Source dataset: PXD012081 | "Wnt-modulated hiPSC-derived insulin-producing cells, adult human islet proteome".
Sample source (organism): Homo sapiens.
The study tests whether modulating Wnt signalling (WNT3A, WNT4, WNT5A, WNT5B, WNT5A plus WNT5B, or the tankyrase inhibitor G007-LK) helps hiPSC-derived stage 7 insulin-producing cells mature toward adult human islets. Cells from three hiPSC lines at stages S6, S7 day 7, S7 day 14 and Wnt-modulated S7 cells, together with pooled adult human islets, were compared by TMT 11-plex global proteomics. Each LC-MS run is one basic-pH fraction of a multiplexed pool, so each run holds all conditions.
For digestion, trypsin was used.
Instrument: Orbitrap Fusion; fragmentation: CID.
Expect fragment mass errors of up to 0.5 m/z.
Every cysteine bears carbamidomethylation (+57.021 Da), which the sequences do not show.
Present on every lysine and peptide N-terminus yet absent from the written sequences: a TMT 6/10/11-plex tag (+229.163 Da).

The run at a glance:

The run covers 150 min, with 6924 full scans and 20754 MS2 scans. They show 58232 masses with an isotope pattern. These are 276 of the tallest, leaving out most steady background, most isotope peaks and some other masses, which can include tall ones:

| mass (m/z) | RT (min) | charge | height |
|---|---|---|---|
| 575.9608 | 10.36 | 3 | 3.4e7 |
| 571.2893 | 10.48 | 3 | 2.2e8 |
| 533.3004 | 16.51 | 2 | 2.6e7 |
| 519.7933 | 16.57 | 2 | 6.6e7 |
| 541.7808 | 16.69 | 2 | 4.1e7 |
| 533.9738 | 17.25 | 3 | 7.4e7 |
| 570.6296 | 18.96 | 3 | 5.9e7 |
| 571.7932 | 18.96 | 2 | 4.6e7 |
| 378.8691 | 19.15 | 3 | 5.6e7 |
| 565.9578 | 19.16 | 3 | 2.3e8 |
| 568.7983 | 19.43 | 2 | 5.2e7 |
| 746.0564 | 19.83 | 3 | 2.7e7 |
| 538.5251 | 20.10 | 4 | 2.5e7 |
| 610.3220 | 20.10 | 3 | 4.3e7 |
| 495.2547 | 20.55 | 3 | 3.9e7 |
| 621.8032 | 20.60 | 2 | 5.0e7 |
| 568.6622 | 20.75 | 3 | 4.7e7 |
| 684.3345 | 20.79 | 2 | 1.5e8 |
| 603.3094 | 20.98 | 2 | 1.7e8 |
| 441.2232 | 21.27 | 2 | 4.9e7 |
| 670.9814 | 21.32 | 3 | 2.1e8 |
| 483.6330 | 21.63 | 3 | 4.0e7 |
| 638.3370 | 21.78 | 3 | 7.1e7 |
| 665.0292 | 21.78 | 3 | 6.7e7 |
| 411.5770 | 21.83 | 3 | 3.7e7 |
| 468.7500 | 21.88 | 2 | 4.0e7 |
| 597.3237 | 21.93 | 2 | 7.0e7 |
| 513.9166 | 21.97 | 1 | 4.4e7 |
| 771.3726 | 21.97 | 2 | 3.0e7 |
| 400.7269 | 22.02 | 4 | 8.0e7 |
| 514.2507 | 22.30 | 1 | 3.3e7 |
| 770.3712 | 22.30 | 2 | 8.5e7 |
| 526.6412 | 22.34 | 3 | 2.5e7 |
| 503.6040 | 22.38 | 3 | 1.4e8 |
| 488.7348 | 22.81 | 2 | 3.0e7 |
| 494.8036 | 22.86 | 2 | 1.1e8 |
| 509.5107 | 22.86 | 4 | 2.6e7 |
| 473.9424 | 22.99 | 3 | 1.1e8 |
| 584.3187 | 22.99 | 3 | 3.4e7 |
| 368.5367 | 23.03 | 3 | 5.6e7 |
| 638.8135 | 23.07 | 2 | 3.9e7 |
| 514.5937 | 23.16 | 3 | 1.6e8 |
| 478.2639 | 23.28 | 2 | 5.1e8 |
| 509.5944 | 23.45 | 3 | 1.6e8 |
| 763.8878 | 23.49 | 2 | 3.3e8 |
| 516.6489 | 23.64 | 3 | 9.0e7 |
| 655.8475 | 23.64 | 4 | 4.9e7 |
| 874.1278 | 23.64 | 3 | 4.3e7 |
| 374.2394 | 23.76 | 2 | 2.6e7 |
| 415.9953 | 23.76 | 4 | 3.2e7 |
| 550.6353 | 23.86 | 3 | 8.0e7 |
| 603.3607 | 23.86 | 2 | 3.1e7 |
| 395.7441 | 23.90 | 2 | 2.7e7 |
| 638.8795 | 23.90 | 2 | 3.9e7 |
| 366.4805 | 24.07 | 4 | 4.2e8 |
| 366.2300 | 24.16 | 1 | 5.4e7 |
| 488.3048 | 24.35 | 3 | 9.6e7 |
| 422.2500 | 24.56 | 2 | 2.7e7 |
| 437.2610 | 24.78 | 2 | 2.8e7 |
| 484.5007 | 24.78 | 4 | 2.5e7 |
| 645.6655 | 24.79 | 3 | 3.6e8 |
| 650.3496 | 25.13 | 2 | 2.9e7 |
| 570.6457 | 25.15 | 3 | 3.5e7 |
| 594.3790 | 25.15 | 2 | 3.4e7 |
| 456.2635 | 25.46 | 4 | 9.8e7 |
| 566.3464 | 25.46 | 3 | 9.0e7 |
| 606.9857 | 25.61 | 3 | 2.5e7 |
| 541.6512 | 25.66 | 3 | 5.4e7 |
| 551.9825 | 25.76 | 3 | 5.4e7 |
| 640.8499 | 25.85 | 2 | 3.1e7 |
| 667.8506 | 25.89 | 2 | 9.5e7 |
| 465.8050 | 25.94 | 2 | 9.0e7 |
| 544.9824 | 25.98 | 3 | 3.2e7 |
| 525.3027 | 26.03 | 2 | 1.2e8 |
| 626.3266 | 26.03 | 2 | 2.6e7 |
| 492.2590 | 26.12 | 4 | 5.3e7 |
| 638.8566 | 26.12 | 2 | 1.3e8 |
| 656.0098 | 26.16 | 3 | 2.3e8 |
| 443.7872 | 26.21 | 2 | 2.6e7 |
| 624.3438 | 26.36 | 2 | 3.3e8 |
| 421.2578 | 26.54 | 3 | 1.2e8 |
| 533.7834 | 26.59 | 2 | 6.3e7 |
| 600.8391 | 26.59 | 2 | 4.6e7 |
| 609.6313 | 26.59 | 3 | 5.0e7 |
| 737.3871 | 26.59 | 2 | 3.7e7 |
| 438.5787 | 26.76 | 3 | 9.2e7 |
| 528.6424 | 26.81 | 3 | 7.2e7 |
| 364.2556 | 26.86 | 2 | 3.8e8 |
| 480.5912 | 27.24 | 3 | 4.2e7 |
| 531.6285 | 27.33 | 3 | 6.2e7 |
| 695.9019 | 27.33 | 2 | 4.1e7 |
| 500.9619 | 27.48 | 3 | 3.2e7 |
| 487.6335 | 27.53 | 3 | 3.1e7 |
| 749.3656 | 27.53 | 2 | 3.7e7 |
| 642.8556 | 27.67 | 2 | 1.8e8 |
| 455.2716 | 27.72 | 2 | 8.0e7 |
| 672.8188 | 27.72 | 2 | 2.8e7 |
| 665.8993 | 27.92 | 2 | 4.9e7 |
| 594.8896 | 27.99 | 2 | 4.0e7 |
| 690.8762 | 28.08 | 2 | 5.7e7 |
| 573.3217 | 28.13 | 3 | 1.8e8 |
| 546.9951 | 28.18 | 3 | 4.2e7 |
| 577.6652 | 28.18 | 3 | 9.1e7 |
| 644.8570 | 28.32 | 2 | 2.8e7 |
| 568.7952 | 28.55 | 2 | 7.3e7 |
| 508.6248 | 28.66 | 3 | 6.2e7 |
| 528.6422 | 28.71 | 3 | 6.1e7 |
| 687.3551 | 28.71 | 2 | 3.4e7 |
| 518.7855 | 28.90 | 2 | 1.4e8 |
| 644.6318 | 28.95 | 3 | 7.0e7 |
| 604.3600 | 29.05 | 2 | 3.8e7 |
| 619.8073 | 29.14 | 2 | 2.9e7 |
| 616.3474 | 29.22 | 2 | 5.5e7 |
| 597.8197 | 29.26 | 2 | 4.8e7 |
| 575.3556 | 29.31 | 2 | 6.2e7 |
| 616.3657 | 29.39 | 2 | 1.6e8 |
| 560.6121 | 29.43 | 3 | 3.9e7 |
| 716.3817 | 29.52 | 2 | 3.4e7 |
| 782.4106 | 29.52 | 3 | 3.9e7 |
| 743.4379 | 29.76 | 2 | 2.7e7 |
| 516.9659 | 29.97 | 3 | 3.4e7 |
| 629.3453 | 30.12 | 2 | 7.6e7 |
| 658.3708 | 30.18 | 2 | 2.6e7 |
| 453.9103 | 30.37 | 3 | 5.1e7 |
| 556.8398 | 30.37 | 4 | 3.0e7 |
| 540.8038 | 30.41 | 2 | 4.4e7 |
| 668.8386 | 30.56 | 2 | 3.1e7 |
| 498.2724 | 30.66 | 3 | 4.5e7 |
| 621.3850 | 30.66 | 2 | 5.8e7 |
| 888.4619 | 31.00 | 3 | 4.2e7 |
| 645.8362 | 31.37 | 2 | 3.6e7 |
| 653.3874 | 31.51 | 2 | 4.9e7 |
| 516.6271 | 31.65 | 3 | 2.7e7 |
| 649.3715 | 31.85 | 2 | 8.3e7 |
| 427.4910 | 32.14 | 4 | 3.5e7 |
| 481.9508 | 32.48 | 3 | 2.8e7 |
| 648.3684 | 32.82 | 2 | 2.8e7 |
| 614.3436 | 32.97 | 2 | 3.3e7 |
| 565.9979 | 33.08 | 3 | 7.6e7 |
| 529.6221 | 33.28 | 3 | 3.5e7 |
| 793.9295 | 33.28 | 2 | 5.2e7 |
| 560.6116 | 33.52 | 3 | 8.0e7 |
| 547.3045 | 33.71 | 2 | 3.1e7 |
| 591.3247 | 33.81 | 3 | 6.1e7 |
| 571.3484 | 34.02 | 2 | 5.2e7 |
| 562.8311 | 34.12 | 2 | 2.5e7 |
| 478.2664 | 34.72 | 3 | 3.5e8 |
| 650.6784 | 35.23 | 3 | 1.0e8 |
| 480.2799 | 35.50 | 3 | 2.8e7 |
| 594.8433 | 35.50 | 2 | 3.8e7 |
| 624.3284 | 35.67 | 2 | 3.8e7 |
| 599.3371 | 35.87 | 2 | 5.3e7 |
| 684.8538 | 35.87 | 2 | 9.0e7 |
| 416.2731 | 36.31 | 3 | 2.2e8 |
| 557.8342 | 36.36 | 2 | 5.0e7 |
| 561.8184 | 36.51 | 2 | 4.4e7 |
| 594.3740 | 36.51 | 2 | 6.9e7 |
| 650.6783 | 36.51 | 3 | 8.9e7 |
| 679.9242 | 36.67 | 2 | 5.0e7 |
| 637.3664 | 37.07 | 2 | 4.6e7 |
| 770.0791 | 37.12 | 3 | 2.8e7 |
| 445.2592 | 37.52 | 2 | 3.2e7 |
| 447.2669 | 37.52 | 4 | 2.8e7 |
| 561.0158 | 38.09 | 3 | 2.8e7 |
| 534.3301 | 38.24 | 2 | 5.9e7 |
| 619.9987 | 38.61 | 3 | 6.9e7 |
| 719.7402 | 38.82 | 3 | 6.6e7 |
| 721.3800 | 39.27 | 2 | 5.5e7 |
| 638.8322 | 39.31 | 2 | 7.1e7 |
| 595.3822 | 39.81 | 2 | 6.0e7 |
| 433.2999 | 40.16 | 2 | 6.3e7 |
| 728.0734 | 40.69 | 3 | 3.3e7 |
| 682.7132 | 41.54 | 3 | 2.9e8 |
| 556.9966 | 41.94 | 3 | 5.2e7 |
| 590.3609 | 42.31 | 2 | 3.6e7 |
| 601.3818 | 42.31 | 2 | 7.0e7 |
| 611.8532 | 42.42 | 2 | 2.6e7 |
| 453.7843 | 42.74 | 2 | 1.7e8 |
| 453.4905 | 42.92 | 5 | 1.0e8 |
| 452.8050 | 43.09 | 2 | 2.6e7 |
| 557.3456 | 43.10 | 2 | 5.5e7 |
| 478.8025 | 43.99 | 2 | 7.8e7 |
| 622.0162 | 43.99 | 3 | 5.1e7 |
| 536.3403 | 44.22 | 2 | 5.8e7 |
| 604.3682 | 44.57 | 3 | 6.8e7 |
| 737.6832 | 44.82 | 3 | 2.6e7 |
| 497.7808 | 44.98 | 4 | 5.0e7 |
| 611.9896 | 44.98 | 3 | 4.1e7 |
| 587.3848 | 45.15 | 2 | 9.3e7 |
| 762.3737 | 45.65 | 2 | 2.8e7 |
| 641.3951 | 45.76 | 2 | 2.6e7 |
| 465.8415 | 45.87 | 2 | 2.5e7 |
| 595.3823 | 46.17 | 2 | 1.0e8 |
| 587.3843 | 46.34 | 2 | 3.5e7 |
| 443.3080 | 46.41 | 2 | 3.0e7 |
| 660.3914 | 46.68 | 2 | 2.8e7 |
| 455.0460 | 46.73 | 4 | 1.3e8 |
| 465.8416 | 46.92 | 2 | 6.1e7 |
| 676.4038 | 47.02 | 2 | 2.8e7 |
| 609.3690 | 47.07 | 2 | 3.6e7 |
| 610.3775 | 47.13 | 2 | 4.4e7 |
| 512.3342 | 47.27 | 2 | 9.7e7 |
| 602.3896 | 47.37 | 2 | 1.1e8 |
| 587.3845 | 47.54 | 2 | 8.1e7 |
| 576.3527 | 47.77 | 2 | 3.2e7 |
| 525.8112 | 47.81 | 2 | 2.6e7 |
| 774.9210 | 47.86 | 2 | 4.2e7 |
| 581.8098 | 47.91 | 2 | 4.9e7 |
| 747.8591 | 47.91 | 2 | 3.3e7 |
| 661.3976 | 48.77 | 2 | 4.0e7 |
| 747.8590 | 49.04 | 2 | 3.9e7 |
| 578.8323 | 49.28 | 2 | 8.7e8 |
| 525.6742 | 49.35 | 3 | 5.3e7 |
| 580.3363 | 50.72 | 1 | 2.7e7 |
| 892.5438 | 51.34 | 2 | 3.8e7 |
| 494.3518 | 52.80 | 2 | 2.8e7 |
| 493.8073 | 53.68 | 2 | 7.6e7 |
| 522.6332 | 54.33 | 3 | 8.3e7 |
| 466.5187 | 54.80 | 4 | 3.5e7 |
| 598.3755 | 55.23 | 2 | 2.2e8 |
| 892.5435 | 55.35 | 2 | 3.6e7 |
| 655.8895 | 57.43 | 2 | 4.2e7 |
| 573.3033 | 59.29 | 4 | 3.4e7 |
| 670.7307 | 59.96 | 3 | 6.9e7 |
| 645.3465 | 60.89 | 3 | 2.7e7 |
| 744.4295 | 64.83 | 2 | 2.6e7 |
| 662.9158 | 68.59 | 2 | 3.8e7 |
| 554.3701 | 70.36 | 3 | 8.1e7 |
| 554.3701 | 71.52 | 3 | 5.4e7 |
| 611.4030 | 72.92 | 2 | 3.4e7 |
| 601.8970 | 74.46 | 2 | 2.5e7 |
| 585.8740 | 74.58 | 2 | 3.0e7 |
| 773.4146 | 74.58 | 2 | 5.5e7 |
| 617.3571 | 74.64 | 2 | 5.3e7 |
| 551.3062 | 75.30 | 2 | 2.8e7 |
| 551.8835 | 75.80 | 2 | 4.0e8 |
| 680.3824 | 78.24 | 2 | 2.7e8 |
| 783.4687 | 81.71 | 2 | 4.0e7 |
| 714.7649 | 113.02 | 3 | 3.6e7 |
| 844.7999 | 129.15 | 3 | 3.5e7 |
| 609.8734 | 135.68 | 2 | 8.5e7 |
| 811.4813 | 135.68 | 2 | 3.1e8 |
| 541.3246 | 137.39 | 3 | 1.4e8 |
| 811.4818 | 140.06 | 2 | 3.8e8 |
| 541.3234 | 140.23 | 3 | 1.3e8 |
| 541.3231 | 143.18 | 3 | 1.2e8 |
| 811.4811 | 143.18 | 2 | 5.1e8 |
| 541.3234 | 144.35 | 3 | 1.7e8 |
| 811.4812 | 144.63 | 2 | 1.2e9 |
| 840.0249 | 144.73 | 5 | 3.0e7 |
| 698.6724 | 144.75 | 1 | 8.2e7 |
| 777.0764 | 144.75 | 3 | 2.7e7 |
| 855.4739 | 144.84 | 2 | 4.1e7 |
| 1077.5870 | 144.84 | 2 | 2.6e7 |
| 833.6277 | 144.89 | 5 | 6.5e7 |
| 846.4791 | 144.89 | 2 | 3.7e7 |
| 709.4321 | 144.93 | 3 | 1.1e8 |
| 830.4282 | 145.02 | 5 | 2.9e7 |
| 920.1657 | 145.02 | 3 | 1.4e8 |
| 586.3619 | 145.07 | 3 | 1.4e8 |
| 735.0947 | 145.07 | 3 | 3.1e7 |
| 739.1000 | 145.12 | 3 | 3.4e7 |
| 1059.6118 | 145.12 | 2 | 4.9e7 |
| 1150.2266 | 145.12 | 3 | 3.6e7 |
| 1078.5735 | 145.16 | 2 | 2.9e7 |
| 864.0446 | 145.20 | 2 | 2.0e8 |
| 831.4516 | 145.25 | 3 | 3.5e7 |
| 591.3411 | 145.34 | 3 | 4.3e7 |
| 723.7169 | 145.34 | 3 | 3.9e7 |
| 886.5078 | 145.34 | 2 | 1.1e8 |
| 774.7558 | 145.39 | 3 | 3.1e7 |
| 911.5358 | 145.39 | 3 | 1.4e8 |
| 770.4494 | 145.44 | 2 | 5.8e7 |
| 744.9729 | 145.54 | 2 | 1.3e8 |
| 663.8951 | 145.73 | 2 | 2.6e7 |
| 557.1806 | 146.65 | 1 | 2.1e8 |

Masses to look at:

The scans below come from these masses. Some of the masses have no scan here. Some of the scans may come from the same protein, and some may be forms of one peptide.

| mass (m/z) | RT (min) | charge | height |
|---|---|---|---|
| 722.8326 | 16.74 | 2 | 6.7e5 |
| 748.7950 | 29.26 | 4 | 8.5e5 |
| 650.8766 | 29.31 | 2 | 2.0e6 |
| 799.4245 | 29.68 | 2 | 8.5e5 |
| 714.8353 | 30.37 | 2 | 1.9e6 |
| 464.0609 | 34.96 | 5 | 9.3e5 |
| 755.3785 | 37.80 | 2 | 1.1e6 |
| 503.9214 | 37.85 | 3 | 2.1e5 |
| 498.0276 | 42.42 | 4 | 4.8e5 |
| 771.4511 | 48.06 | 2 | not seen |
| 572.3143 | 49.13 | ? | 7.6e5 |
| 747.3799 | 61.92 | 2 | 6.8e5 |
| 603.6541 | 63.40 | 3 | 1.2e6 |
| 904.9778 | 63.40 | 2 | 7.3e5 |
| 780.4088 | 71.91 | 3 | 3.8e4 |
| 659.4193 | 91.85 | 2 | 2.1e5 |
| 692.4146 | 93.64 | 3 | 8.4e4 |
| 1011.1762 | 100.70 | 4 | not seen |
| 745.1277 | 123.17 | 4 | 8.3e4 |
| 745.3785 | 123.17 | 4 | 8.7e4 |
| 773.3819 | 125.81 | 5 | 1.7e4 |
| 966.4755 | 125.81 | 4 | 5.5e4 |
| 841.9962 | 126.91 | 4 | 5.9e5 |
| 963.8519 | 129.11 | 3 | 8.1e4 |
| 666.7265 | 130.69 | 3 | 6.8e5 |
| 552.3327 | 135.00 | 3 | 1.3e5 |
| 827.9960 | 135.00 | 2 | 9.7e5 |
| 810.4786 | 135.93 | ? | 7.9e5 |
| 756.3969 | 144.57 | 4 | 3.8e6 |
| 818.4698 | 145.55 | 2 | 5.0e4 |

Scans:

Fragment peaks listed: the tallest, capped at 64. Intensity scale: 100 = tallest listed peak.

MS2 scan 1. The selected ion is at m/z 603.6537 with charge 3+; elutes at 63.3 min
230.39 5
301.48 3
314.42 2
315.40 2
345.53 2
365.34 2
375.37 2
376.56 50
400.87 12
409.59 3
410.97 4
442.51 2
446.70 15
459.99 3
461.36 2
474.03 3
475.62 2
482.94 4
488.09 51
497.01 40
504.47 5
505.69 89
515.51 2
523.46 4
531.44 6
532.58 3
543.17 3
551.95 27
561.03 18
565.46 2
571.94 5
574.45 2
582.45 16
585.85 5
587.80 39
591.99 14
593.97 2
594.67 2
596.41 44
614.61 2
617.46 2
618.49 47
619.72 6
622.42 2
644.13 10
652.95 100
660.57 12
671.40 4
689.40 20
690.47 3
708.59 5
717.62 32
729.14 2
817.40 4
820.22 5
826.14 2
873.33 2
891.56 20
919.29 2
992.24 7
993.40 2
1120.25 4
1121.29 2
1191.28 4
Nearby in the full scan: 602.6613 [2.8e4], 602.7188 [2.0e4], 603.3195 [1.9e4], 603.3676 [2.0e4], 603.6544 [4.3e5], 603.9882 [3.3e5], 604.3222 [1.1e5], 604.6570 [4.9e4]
What each peak is:
y_1	376.56
y_5^2+	409.59
b_6^2+	446.70
y_6^2+	459.99
b_7-H2O^2+	488.09
b_7^2+	497.01
y_2	505.69
b_3	531.44
b_8-H2O^2+	551.95
b_8^2+	561.03
b_9^2+	596.41
y_3	618.49
b_10-H2O^2+	644.13
b_10^2+	652.95
b_4	660.57
y_4 or y_10^2+	689.40
b_11-H2O^2+	708.59
b_11^2+	717.62
b_6	891.56
Top candidate: DSVECATQALEK
Certainty: secure, 99%
Next best: nothing close
From: Dynein light chain 1, cytoplasmic (DYNLL1, P63167)

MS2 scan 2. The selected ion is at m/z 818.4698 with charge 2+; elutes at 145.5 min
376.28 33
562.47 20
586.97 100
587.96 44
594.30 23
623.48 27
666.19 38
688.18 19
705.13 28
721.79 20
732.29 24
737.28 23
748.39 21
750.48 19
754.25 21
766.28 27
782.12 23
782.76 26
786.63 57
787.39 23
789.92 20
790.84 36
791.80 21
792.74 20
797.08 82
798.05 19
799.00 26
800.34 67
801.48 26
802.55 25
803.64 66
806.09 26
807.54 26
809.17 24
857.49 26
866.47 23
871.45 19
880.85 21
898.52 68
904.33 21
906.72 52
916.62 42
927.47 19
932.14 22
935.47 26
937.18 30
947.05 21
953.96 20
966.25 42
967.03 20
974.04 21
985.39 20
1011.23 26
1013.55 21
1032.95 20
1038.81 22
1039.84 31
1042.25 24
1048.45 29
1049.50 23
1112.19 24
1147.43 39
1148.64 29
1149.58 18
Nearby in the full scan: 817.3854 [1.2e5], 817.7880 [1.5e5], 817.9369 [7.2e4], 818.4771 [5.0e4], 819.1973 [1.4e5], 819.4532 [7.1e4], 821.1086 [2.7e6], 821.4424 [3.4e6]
What each peak is: no assignments
Top candidate: no reliable match

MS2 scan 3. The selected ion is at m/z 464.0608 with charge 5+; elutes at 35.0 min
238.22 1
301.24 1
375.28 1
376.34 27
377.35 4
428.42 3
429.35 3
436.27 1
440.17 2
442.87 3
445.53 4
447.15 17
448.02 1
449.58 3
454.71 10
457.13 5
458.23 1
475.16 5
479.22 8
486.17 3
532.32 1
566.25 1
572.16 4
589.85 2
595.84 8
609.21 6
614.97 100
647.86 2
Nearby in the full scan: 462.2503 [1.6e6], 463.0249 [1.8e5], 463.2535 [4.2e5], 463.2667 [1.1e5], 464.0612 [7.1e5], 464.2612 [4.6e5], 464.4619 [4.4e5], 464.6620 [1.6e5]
What each peak is: no assignments
Top candidate: not identified

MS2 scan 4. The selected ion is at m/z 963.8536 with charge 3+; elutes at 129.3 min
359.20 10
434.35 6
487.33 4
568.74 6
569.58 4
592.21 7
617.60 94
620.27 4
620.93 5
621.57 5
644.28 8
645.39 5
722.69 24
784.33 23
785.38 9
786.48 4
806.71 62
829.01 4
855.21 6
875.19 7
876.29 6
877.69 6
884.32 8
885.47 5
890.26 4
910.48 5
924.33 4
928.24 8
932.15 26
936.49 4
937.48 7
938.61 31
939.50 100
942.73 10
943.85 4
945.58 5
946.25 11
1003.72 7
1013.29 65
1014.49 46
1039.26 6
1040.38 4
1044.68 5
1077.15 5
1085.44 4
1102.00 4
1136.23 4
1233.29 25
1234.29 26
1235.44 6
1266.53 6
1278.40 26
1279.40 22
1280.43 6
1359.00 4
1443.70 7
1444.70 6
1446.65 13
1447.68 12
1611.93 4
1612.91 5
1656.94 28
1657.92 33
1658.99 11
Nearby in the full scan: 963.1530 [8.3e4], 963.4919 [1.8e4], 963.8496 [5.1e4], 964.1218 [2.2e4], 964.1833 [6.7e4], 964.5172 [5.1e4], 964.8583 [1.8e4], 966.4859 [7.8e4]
What each peak is:
y_3 or b_1	359.20
y_4	487.33
y_11^2+	568.74
y_12^2+	617.60
y_14^2+	722.69
y_7	784.33
y_7 isotope	785.38
y_16^2+	806.71
b_14^2+	829.01
y_8	855.21
b_6	884.32
b_6 isotope	885.47
y_18^2+	890.26
y_9-H2O	924.33
y_19^2+	939.50
y_20^2+	1003.72
b_7	1013.29
b_19-H2O^2+	1044.68
b_20^2+	1102.00
y_12	1233.29
b_10	1278.40
b_10 isotope	1279.40
y_14	1443.70
y_14 isotope	1444.70
b_12	1446.65
b_12 isotope	1447.68
y_16	1611.93
y_16 isotope	1612.91
b_14	1656.94
b_14 isotope	1657.92
Top candidate: EPPPAYEPPAPAPLPPPSAPSLQPSR
Certainty: secure, 99%
Next best: nothing close
From: Secretory carrier-associated membrane protein 3 (SCAMP3, O14828)

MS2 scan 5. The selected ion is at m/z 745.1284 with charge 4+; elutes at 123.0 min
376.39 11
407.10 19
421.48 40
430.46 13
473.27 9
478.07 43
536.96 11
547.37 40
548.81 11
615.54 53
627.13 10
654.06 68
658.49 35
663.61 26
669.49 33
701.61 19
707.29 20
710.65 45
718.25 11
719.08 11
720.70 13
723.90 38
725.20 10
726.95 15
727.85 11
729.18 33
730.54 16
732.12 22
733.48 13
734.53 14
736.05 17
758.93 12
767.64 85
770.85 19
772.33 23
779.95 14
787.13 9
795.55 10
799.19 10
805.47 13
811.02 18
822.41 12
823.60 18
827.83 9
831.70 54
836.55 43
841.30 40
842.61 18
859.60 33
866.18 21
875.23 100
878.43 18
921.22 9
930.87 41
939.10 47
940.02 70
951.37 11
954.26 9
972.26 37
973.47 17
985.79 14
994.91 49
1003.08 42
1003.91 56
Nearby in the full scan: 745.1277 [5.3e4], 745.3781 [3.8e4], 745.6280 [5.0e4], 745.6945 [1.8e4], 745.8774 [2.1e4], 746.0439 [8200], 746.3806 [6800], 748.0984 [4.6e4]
What each peak is:
y_1	376.39
y_2-NH3	473.27
y_7^2+	536.96
b_3	547.37
y_9^2+	654.06
y_15^3+	669.49
y_10^2+	710.65
y_11^2+	767.64
b_5	772.33
b_12^2+	779.95
y_12^2+	831.70
b_13^2+	836.55
b_6	859.60
y_13^2+	875.23
y_15^2+	1003.91
Top candidate: MADPQSIQESQNLSM[Oxidation]FLANHNK
Certainty: secure, 99%
Next best: nothing close
From: Cytoplasmic FMR1-interacting protein 1 (CYFIP1, Q7L576)

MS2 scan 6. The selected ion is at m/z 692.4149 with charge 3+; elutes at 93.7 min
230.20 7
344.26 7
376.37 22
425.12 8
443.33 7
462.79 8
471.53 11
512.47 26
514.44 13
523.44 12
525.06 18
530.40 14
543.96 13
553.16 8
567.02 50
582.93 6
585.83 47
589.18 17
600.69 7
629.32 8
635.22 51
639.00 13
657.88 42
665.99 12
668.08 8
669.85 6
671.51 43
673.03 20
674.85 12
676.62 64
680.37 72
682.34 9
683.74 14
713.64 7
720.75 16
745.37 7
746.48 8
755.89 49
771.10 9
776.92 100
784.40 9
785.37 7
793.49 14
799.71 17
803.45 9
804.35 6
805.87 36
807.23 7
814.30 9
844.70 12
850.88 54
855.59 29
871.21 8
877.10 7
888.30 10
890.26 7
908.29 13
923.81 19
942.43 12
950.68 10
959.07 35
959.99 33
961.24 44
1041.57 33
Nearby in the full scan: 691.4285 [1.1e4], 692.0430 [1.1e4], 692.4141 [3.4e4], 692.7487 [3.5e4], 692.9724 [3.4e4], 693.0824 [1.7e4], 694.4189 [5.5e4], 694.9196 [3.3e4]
What each peak is:
y_1	376.37
y_3^2+	425.12
a_3	443.33
b_8^2+	514.44
y_5^2+	525.06
y_6^2+	589.18
y_7^2+	639.00
y_8^2+	682.34
y_9^2+	746.48
y_10^2+	803.45
b_12^2+	850.88
y_12^2+	888.30
Top candidate: AGLLQSVEAEKDK
Certainty: secure, 99%
Next best: nothing close
From: Calcium-binding and coiled-coil domain-containing protein 1 (CALCOCO1, Q9P1Z2)

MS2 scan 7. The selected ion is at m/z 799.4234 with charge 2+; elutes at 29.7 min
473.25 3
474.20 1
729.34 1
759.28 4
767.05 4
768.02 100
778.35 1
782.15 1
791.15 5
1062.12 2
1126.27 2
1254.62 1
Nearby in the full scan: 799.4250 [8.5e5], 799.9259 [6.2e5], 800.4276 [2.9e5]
What each peak is:
b_2	473.25
Top candidate: QDM[Oxidation]ANAFAQK
Certainty: uncertain, 60%
Next best: nothing close
From: Engulfment and cell motility protein 2 (ELMO2, Q96JJ3), if the peptide is right

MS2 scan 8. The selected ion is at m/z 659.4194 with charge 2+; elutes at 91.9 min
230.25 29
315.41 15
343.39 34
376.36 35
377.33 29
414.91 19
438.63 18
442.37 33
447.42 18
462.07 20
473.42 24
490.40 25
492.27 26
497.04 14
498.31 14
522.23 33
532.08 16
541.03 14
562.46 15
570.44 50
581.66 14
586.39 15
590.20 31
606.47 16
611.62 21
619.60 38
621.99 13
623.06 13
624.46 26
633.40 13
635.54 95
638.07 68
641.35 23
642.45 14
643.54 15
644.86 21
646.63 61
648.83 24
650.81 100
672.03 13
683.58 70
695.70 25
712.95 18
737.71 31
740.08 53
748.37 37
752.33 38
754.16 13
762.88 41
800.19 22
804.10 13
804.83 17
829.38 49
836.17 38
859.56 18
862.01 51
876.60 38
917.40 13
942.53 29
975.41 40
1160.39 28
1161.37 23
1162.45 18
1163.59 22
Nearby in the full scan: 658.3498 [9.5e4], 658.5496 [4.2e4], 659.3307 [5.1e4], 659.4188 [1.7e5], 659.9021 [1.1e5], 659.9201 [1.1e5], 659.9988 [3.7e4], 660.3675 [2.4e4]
What each peak is:
a_1	315.41
b_1	343.39
y_1	376.36
b_2	442.37
y_2	447.42
b_3	570.44
y_4	635.54
p-H2O^2+	650.81
b_4	683.58
y_5	748.37
y_6-NH3	859.56
y_6	876.60
b_7	942.53
y_7	975.41
Top candidate: LVQLGMAK
Certainty: secure, 99%
Next best: nothing close
From: Sacsin (SACS, Q9NZJ4)

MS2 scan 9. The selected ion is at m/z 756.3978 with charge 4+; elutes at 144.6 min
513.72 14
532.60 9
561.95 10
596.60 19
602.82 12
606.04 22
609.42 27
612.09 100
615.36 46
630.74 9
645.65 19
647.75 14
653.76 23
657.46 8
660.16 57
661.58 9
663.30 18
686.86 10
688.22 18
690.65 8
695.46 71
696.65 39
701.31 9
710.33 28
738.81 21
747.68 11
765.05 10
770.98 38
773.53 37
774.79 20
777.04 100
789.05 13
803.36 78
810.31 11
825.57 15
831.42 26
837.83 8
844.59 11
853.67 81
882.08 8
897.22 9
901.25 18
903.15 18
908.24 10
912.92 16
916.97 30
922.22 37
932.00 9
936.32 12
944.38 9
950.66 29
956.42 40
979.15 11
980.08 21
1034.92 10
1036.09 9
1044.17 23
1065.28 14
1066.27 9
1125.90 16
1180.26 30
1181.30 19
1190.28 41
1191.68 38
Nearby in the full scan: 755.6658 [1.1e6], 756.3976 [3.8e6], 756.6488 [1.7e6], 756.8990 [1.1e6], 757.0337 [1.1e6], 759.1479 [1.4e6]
What each peak is:
b_4	660.16
b_15^3+ or y_5	695.46
y_12^2+	803.36
y_6	810.31
y_13^2+	853.67
b_12^2+	916.97
b_6	936.32
y_16^2+	1044.17
b_7	1065.28
b_7 isotope	1066.27
b_8	1180.26
b_8 isotope	1181.30
y_10	1190.28
Top candidate: SPVFLYEDHTGKPGPEDYPLFR
Certainty: secure, 99%
Next best: nothing close
From: Collagen alpha-1(V) chain (COL5A1, P20908)

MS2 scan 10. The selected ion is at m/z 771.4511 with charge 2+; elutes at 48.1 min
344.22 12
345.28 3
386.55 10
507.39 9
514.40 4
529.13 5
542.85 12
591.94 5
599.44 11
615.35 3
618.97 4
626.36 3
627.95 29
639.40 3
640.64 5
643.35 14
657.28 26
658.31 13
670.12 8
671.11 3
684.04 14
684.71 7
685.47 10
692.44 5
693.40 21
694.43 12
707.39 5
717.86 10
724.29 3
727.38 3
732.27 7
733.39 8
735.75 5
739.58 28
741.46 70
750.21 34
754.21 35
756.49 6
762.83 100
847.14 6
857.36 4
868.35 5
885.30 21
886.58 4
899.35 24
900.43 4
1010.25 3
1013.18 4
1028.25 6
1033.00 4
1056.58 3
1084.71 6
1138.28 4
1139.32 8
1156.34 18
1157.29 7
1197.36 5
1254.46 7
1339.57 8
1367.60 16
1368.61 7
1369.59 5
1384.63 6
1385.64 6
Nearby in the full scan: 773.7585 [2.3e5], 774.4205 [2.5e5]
What each peak is:
b_6^2+	507.39
y_5	529.13
b_7^2+	542.85
b_8^2+	599.44
a_3	615.35
b_9^2+	627.95
b_3	643.35
y_6	657.28
y_6 isotope	658.31
a_5	857.36
b_5-NH3	868.35
b_5	885.30
y_8	899.35
y_8 isotope	900.43
y_10	1156.34
y_10 isotope	1157.29
b_9	1254.46
b_10	1367.60
b_10 isotope	1368.61
Top candidate: RQELEQALGIR
Certainty: secure, 99%
Next best: nothing close
From: SWI/SNF-related matrix-associated actin-dependent regulator of chromatin subfamily D member 1 (SMARCD1, Q96GM5)

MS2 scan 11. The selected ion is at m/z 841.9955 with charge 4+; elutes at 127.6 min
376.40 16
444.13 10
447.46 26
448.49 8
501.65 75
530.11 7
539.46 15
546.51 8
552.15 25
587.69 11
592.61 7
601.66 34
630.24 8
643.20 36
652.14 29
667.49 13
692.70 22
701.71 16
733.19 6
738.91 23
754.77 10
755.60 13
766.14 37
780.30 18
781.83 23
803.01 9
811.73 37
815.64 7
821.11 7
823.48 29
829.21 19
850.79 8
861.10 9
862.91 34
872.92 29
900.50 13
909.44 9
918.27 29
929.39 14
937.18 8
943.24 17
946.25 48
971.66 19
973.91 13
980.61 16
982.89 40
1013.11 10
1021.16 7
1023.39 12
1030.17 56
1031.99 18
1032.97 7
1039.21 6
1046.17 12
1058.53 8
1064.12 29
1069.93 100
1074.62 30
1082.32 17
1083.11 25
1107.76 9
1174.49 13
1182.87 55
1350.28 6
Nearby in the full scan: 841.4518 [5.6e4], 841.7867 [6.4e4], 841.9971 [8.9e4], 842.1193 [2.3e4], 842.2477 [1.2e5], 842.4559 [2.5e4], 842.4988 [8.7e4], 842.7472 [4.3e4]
What each peak is:
y_1	376.40
b_4^2+	444.13
b_5^2+	501.65
y_2	539.46
b_6^2+	552.15
b_7^2+	601.66
b_8^2+	652.14
y_3	667.49
b_9^2+	701.71
b_14^3+	738.91
b_10^2+	766.14
y_4	780.30
y_9^2+	811.73
y_10^2+	861.10
b_17^3+	862.91
b_12^2+	872.92
b_18^3+	900.50
y_5	909.44
y_11^2+	918.27
b_13^2+	929.39
y_12^2+	982.89
y_20^3+	1013.11
y_6 or y_13-H2O^2+	1023.39
y_13^2+	1031.99
y_14^2+	1083.11
b_14^2+	1107.76
y_16^2+	1182.87
b_18^2+	1350.28
Top candidate: VKAEDTVTVENVLKQNELQYK
Certainty: secure, 99%
Next best: nothing close
From: Carboxypeptidase B (CPB1, P15086)

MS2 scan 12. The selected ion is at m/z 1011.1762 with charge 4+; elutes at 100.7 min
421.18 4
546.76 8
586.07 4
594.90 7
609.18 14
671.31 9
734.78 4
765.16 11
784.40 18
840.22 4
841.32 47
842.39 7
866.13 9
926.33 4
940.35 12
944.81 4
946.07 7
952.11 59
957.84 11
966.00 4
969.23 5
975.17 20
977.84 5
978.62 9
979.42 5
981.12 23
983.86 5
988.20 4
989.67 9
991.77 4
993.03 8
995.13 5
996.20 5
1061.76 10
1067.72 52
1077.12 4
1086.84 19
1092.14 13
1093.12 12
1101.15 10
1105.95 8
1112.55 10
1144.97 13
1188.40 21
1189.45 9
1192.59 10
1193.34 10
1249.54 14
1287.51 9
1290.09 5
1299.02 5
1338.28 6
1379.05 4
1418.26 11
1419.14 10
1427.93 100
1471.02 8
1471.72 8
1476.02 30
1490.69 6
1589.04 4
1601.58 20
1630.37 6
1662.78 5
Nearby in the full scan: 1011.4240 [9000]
What each peak is:
y_9^2+	546.76
y_4	609.18
b_4	671.31
y_12^2+	734.78
y_6	765.16
b_5	784.40
b_6	841.32
b_6 isotope	842.39
y_7	866.13
y_16^2+	940.35
y_24^3+	952.11
y_25^3+	981.12
y_17-H2O^2+	988.20
y_8	995.13
y_27^3+	1067.72
y_18^2+	1077.12
y_28^3+	1086.84
y_9	1092.14
b_9	1188.40
b_9 isotope	1189.45
y_20^2+	1192.59
y_21^2+	1249.54
b_21^2+	1287.51
y_22-H2O^2+	1290.09
y_22^2+	1299.02
b_22^2+	1338.28
y_23^2+	1379.05
b_23^2+	1418.26
y_24^2+	1427.93
y_25^2+	1471.02
b_24^2+	1476.02
y_27^2+	1601.58
Top candidate: ETPNLGPYSPCVLCACN[Deamidated]GHSETCDPETGVCNCR
Certainty: favoured, 75%
Next best: nothing close
From: Laminin subunit gamma-1 (LAMC1, P11047), if the peptide is right

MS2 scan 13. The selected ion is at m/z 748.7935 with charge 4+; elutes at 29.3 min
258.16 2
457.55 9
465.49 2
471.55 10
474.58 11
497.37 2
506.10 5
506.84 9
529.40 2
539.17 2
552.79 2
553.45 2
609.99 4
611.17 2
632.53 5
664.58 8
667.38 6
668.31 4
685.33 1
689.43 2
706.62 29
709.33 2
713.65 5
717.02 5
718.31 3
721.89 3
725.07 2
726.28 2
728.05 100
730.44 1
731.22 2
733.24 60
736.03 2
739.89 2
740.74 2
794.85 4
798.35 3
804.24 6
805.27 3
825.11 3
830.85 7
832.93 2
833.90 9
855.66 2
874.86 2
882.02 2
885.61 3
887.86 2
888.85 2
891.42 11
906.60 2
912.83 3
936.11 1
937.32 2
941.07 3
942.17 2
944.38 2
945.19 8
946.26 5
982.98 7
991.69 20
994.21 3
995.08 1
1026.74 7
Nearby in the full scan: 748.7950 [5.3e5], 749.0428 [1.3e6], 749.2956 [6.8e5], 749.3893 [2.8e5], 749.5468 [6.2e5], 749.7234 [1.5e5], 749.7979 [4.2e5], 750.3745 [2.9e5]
What each peak is:
b_5^2+	471.55
b_7^2+	609.99
y_10^2+	664.58
b_8^2+	667.38
b_3	689.43
y_11^2+	721.89
b_19^3+	891.42
b_14^2+	991.69
Top candidate: WICDHYNDCGDNSDERDCEM[Oxidation]R
Certainty: secure, 99%
Next best: nothing close
From: Low-density lipoprotein receptor-related protein 2 (LRP2, P98164)

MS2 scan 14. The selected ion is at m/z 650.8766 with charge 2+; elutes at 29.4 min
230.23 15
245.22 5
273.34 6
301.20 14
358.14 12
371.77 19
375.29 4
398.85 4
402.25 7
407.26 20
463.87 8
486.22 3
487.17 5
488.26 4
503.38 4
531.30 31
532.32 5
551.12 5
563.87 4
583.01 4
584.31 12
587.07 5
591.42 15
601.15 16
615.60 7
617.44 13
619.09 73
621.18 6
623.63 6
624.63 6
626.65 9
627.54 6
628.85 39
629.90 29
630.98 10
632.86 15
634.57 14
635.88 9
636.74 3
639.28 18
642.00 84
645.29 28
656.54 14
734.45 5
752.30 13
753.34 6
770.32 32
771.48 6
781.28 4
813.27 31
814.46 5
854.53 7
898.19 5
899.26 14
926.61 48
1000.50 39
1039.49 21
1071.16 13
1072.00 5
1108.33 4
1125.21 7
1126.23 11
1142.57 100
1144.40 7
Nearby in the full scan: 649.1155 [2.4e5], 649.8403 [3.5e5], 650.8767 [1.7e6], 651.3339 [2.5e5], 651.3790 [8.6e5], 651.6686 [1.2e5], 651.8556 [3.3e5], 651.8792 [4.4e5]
What each peak is:
y_2-NH3	245.22
a_1	273.34
b_1	301.20
y_3-NH3	358.14
y_3	375.29
b_2	402.25
a_3	503.38
b_3	531.30
b_3 isotope	532.32
a_4	617.44
y_6-NH3	639.28
p-H2O^2+	642.00
b_4	645.29
y_6	656.54
y_7-H2O	752.30
y_7	770.32
y_7 isotope	771.48
b_6	813.27
b_6 isotope	814.46
y_8	899.26
b_7	926.61
y_9	1000.50
b_8	1039.49
Top candidate: ATENPALISR
Certainty: secure, 99%
Next best: nothing close
From: Carboxypeptidase B (CPB1, P15086)

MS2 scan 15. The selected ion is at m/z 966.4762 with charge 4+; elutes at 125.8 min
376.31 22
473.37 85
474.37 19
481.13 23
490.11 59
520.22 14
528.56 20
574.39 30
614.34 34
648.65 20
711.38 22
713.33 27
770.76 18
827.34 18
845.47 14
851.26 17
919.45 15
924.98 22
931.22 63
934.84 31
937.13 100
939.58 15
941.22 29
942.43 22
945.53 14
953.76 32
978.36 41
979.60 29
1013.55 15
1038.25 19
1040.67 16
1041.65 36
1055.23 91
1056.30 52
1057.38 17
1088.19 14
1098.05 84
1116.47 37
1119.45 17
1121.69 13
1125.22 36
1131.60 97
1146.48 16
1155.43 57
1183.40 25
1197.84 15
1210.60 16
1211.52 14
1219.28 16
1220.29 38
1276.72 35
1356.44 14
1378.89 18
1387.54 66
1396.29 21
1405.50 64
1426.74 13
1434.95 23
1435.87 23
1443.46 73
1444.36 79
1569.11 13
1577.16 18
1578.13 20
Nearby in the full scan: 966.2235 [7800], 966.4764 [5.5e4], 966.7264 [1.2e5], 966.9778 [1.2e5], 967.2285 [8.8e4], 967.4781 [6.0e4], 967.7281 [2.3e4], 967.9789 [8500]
What each peak is:
y_1	376.31
y_2	473.37
y_2 isotope	474.37
y_3	574.39
b_4	614.34
y_4	711.38
b_5	713.33
b_6	827.34
y_21^3+	851.26
y_23^3+	937.13
b_7	941.22
y_7	978.36
b_8	1055.23
b_8 isotope	1056.30
y_18^2+	1098.05
y_19^2+	1155.43
b_20^2+	1197.84
y_20-H2O^2+	1210.60
y_22^2+	1356.44
b_24^2+	1443.46
b_27^2+	1577.16
Top candidate: SPAEVNNNPCLENNGGCSHLCFALPGLHTPK
Certainty: secure, 99%
Next best: nothing close
From: Low-density lipoprotein receptor-related protein 2 (LRP2, P98164)

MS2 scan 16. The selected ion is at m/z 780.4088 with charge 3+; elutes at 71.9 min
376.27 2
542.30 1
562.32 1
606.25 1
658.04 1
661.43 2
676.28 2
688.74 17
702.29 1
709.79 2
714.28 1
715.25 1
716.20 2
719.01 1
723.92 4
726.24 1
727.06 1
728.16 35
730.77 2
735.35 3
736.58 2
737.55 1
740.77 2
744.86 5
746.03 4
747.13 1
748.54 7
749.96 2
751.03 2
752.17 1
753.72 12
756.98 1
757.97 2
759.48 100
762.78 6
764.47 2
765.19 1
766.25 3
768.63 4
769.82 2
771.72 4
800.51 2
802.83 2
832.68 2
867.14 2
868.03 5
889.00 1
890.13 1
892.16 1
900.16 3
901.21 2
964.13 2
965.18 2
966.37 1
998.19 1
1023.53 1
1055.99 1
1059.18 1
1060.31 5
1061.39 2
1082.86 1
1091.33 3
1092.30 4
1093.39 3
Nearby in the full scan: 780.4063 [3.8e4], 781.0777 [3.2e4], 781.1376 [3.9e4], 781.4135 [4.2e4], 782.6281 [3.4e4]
What each peak is:
y_7^2+	688.74
b_4	735.35
b_10^2+	832.68
Top candidate: NM[Oxidation]DENDKGWVNWK
Certainty: probable, 90%
Next best: nothing close
From: tRNA methyltransferase 10 homolog A (TRMT10A, Q8TBZ6)

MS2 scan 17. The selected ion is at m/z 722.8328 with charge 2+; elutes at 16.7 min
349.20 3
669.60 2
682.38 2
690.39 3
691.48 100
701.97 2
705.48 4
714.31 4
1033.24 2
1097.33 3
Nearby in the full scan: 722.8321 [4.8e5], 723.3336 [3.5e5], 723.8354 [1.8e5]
What each peak is:
y_3	349.20
b_5	705.48
Top candidate: GSPM[Oxidation]SFEDSSR
Certainty: uncertain, 60%
Next best: nothing close
From: Ubiquitin-protein ligase E3C (UBE3C, Q15386), if the peptide is right

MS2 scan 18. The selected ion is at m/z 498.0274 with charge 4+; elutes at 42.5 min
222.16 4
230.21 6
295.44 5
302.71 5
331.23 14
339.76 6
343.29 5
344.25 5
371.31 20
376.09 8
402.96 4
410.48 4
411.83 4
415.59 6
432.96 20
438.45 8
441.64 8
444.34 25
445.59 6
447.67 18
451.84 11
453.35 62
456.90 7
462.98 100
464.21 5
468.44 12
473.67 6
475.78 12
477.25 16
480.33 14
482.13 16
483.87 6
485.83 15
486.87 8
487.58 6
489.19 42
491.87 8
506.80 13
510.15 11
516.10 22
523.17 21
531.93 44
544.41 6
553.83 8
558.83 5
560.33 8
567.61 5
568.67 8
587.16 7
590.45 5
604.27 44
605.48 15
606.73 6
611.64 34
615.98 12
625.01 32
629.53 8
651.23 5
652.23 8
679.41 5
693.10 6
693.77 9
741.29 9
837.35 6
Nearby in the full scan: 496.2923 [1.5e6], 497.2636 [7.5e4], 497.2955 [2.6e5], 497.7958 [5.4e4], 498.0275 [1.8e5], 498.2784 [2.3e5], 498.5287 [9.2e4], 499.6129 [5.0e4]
What each peak is:
y_3	331.23
y_6^2+	371.31
y_9^3+ or b_2^2+	376.09
b_3^2+	432.96
y_4	444.34
b_7^3+	462.98
y_11^3+	468.44
b_8^3+	516.10
b_5^2+	531.93
y_5	604.27
b_6-H2O^2+	615.98
b_6^2+	625.01
y_6	741.29
Top candidate: KYNPTWHCIVGR
Certainty: secure, 99%
Next best: nothing close
From: Dynein light chain 1, cytoplasmic (DYNLL1, P63167) (or a close relative)

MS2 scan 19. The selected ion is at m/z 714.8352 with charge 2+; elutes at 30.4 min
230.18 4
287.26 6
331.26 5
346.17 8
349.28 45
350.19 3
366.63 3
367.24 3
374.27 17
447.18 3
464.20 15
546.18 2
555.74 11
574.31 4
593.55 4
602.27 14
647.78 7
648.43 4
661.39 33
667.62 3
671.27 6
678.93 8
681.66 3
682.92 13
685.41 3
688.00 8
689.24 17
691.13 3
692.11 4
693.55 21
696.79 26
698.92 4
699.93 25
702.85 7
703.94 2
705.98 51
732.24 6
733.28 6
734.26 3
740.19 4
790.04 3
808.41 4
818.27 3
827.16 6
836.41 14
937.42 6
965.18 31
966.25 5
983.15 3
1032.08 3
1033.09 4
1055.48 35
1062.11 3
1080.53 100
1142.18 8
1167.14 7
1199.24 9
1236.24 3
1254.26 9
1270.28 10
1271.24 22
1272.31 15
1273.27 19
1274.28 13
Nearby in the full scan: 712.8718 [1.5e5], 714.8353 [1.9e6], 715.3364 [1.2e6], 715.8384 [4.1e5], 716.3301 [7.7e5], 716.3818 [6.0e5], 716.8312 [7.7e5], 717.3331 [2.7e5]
What each peak is:
b_1	287.26
y_3-H2O	331.26
a_2	346.17
y_3	349.28
y_3 isotope	350.19
b_2	374.27
y_4-NH3	447.18
y_4	464.20
a_4	574.31
b_4	602.27
b_5-H2O	671.27
b_5	689.24
p-H2O^2+	705.98
y_6	740.19
a_6	808.41
b_6-H2O	818.27
b_6	836.41
a_7	937.42
b_7	965.18
b_7 isotope	966.25
y_9	1055.48
b_8	1080.53
Top candidate: GSPMSFEDSSR
Certainty: secure, 99%
Next best: nothing close
From: Ubiquitin-protein ligase E3C (UBE3C, Q15386)

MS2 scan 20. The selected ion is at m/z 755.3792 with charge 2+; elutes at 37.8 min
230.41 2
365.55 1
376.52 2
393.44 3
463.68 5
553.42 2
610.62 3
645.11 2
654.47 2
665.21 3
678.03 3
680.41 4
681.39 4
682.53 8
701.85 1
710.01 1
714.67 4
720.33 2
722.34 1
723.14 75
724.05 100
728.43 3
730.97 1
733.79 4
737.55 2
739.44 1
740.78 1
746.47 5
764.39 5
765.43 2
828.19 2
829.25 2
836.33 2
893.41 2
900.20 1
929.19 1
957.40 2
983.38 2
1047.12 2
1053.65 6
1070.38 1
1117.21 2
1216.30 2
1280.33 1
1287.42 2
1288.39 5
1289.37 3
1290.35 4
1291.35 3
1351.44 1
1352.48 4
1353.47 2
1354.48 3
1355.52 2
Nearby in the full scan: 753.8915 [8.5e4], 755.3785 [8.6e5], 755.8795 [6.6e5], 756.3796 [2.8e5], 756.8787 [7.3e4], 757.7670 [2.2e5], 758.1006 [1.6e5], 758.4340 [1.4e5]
What each peak is:
y_1	376.52
b_1	393.44
y_2	463.68
b_2	553.42
y_3	610.62
a_3	654.47
b_3	682.53
p-H2O^2+	746.47
Top candidate: YCEM[Oxidation]AFSK
Certainty: probable, 90%
Next best: nothing close
From: Low-density lipoprotein receptor-related protein 2 (LRP2, P98164)

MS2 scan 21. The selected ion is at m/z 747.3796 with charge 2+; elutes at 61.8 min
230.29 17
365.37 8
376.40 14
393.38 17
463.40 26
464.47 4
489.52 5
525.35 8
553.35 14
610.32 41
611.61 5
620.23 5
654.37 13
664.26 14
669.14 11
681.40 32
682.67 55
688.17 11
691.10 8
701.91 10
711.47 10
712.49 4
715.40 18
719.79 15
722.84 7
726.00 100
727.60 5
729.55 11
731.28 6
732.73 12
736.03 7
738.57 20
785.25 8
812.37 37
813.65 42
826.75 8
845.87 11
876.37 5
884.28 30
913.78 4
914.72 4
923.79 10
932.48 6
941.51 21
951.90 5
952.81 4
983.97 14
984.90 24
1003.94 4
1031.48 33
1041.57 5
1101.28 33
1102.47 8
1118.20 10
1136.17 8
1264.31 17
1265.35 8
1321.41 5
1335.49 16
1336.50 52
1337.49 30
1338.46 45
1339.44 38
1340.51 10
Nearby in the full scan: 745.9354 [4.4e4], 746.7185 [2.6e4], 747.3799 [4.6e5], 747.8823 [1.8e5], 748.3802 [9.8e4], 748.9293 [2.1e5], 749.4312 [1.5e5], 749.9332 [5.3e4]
Relative to scan 20, the neutral mass is about 16.00 Da lighter. Shared peaks include that scan's b_1, b_2, y_1, y_2 and y_3.
What each peak is:
a_1	365.37
y_1	376.40
b_1	393.38
y_2	463.40
y_2 isotope	464.47
a_2	525.35
b_2	553.35
y_3	610.32
a_3	654.37
b_3-H2O	664.26
y_4	681.40
p-H2O^2+	738.57
y_5	812.37
b_5	884.28
y_6	941.51
b_6	1031.48
y_7	1101.28
y_7 isotope	1102.47
Top candidate: YCEMAFSK
Certainty: secure, 99%
Next best: nothing close
From: Low-density lipoprotein receptor-related protein 2 (LRP2, P98164)

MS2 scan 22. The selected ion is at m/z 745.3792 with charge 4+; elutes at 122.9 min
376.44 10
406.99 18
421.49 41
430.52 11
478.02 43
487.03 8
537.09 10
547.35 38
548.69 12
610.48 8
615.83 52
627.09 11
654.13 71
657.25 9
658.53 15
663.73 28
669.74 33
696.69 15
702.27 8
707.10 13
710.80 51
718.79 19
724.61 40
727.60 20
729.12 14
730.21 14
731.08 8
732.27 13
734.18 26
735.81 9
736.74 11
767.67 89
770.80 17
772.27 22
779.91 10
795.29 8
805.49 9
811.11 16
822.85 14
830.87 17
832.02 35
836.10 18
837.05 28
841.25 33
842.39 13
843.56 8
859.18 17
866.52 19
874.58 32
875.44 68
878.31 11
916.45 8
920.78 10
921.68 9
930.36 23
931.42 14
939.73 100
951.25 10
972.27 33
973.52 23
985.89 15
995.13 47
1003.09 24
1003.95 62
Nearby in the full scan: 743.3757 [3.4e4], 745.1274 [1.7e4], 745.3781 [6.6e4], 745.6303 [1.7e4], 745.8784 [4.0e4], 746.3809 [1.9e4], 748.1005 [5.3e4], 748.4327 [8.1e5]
What each peak is:
b_3	547.35
y_8^2+	610.48
y_11^2+	767.67
b_5	772.27
b_12^2+	779.91
b_6	859.18
y_13^2+	875.44
y_14^2+	939.73
b_7	972.27
y_15^2+	1003.95
Top candidate: MADPQSIQESQNLSM[Oxidation]FLANHNK isolated at M+1
Certainty: uncertain, 55%
Next best: MADPQSIQESQNLSM[Oxidation]FLAN[Deamidated]HNK [outside chance, 25%]; MADPQSIQESQN[Deamidated]LSM[Oxidation]FLANHNK [outside chance, 5%]; MADPQSIQESQNLSM[Oxidation]FLANHN[Deamidated]K [outside chance, 5%]
A deamidated peptide is hard to tell from a heavier isotope of the unmodified one.
From: Cytoplasmic FMR1-interacting protein 1 (CYFIP1, Q7L576)

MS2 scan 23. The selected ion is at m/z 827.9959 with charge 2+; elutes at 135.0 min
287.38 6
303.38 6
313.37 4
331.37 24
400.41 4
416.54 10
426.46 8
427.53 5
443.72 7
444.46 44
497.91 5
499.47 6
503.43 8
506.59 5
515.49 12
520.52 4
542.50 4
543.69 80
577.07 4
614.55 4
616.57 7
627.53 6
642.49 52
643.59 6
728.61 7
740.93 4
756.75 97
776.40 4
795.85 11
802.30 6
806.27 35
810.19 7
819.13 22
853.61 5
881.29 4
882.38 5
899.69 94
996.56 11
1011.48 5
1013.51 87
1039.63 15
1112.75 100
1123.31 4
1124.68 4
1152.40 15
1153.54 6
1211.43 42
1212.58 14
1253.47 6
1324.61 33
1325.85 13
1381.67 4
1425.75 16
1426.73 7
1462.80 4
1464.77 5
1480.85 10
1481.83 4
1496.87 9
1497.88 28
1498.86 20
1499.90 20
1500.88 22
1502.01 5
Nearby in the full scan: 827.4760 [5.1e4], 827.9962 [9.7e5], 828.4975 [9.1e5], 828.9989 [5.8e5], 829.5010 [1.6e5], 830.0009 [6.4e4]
What each peak is:
a_1	303.38
b_1	331.37
a_2	416.54
b_2-H2O	426.46
b_2	444.46
y_4	503.43
a_3	515.49
b_3	543.69
a_4	614.55
y_5	616.57
b_4	642.49
b_4 isotope	643.59
a_5	728.61
b_5	756.75
p-H2O^2+	819.13
b_6	853.61
y_7	899.69
y_8-NH3	996.56
y_8	1013.51
b_7	1039.63
y_9	1112.75
y_10	1211.43
y_10 isotope	1212.58
y_11	1324.61
b_11	1480.85
b_11 isotope	1481.83
Top candidate: TLVVNPWLTQVR
Certainty: secure, 99%
Next best: nothing close
From: Low-density lipoprotein receptor-related protein 2 (LRP2, P98164)

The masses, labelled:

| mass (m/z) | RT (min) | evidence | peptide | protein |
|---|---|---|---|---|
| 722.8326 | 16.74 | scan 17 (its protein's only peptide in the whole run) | GSPM[Oxidation]SFEDSSR (uncertain) | UBE3C, if the peptide is right (rests on one peptide) |
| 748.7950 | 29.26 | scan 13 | WICDHYNDCGDNSDERDCEM[Oxidation]R | LRP2 |
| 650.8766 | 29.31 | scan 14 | ATENPALISR | CPB1 |
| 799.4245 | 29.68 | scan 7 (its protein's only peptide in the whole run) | QDM[Oxidation]ANAFAQK (uncertain) | ELMO2, if the peptide is right (rests on one peptide) |
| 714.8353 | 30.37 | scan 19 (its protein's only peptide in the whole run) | GSPMSFEDSSR | UBE3C (rests on one peptide) |
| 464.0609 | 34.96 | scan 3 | not assigned | - |
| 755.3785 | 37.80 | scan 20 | YCEM[Oxidation]AFSK | LRP2 |
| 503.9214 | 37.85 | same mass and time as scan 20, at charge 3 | YCEM[Oxidation]AFSK | LRP2 |
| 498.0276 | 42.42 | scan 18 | KYNPTWHCIVGR | DYNLL1 (or a close relative) |
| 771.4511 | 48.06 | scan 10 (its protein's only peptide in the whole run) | RQELEQALGIR | SMARCD1 (rests on one peptide) |
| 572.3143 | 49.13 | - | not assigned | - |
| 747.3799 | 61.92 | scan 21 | YCEMAFSK | LRP2 |
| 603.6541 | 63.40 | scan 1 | DSVECATQALEK | DYNLL1 |
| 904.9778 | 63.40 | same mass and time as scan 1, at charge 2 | DSVECATQALEK | DYNLL1 |
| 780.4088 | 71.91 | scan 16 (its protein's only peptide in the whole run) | NM[Oxidation]DENDKGWVNWK | TRMT10A (rests on one peptide) |
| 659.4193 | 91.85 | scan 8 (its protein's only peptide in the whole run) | LVQLGMAK | SACS (rests on one peptide) |
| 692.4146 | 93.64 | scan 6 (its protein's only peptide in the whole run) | AGLLQSVEAEKDK | CALCOCO1 (rests on one peptide) |
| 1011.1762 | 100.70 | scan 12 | ETPNLGPYSPCVLCACN[Deamidated]GHSETCDPETGVCNCR (uncertain) | LAMC1, if the peptide is right |
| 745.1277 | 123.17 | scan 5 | MADPQSIQESQNLSM[Oxidation]FLANHNK | CYFIP1 |
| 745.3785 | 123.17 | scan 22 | MADPQSIQESQNLSM[Oxidation]FLANHNK isolated at M+1 (uncertain) | CYFIP1 |
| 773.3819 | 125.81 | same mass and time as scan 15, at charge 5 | SPAEVNNNPCLENNGGCSHLCFALPGLHTPK | LRP2 |
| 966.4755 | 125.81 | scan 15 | SPAEVNNNPCLENNGGCSHLCFALPGLHTPK | LRP2 |
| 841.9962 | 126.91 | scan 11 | VKAEDTVTVENVLKQNELQYK | CPB1 |
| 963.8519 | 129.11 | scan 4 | EPPPAYEPPAPAPLPPPSAPSLQPSR | SCAMP3 |
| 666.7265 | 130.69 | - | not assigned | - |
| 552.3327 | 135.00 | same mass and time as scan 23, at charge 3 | TLVVNPWLTQVR | LRP2 |
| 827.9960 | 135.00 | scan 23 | TLVVNPWLTQVR | LRP2 |
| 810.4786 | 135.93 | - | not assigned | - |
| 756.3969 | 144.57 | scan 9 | SPVFLYEDHTGKPGPEDYPLFR | COL5A1 |
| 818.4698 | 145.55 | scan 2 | not assigned | - |

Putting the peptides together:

- Scans 1 and 18: 2 peptides of Dynein light chain 1, cytoplasmic (DYNLL1, P63167). These scans cover residues 20-31 and 49-60 of its 89 residues. 1 of the peptides could also come from a close relative.
- Scans 11 and 14: 2 peptides of Carboxypeptidase B (CPB1, P15086). These scans cover residues 71-91 and 133-142 of its 417 residues.
- Scans 13, 15, 20, 21 and 23: 4 peptides of Low-density lipoprotein receptor-related protein 2 (LRP2, P98164). These scans cover residues 2337-2367, 3776-3796, 4308-4319 and 4409-4416 of its 4655 residues.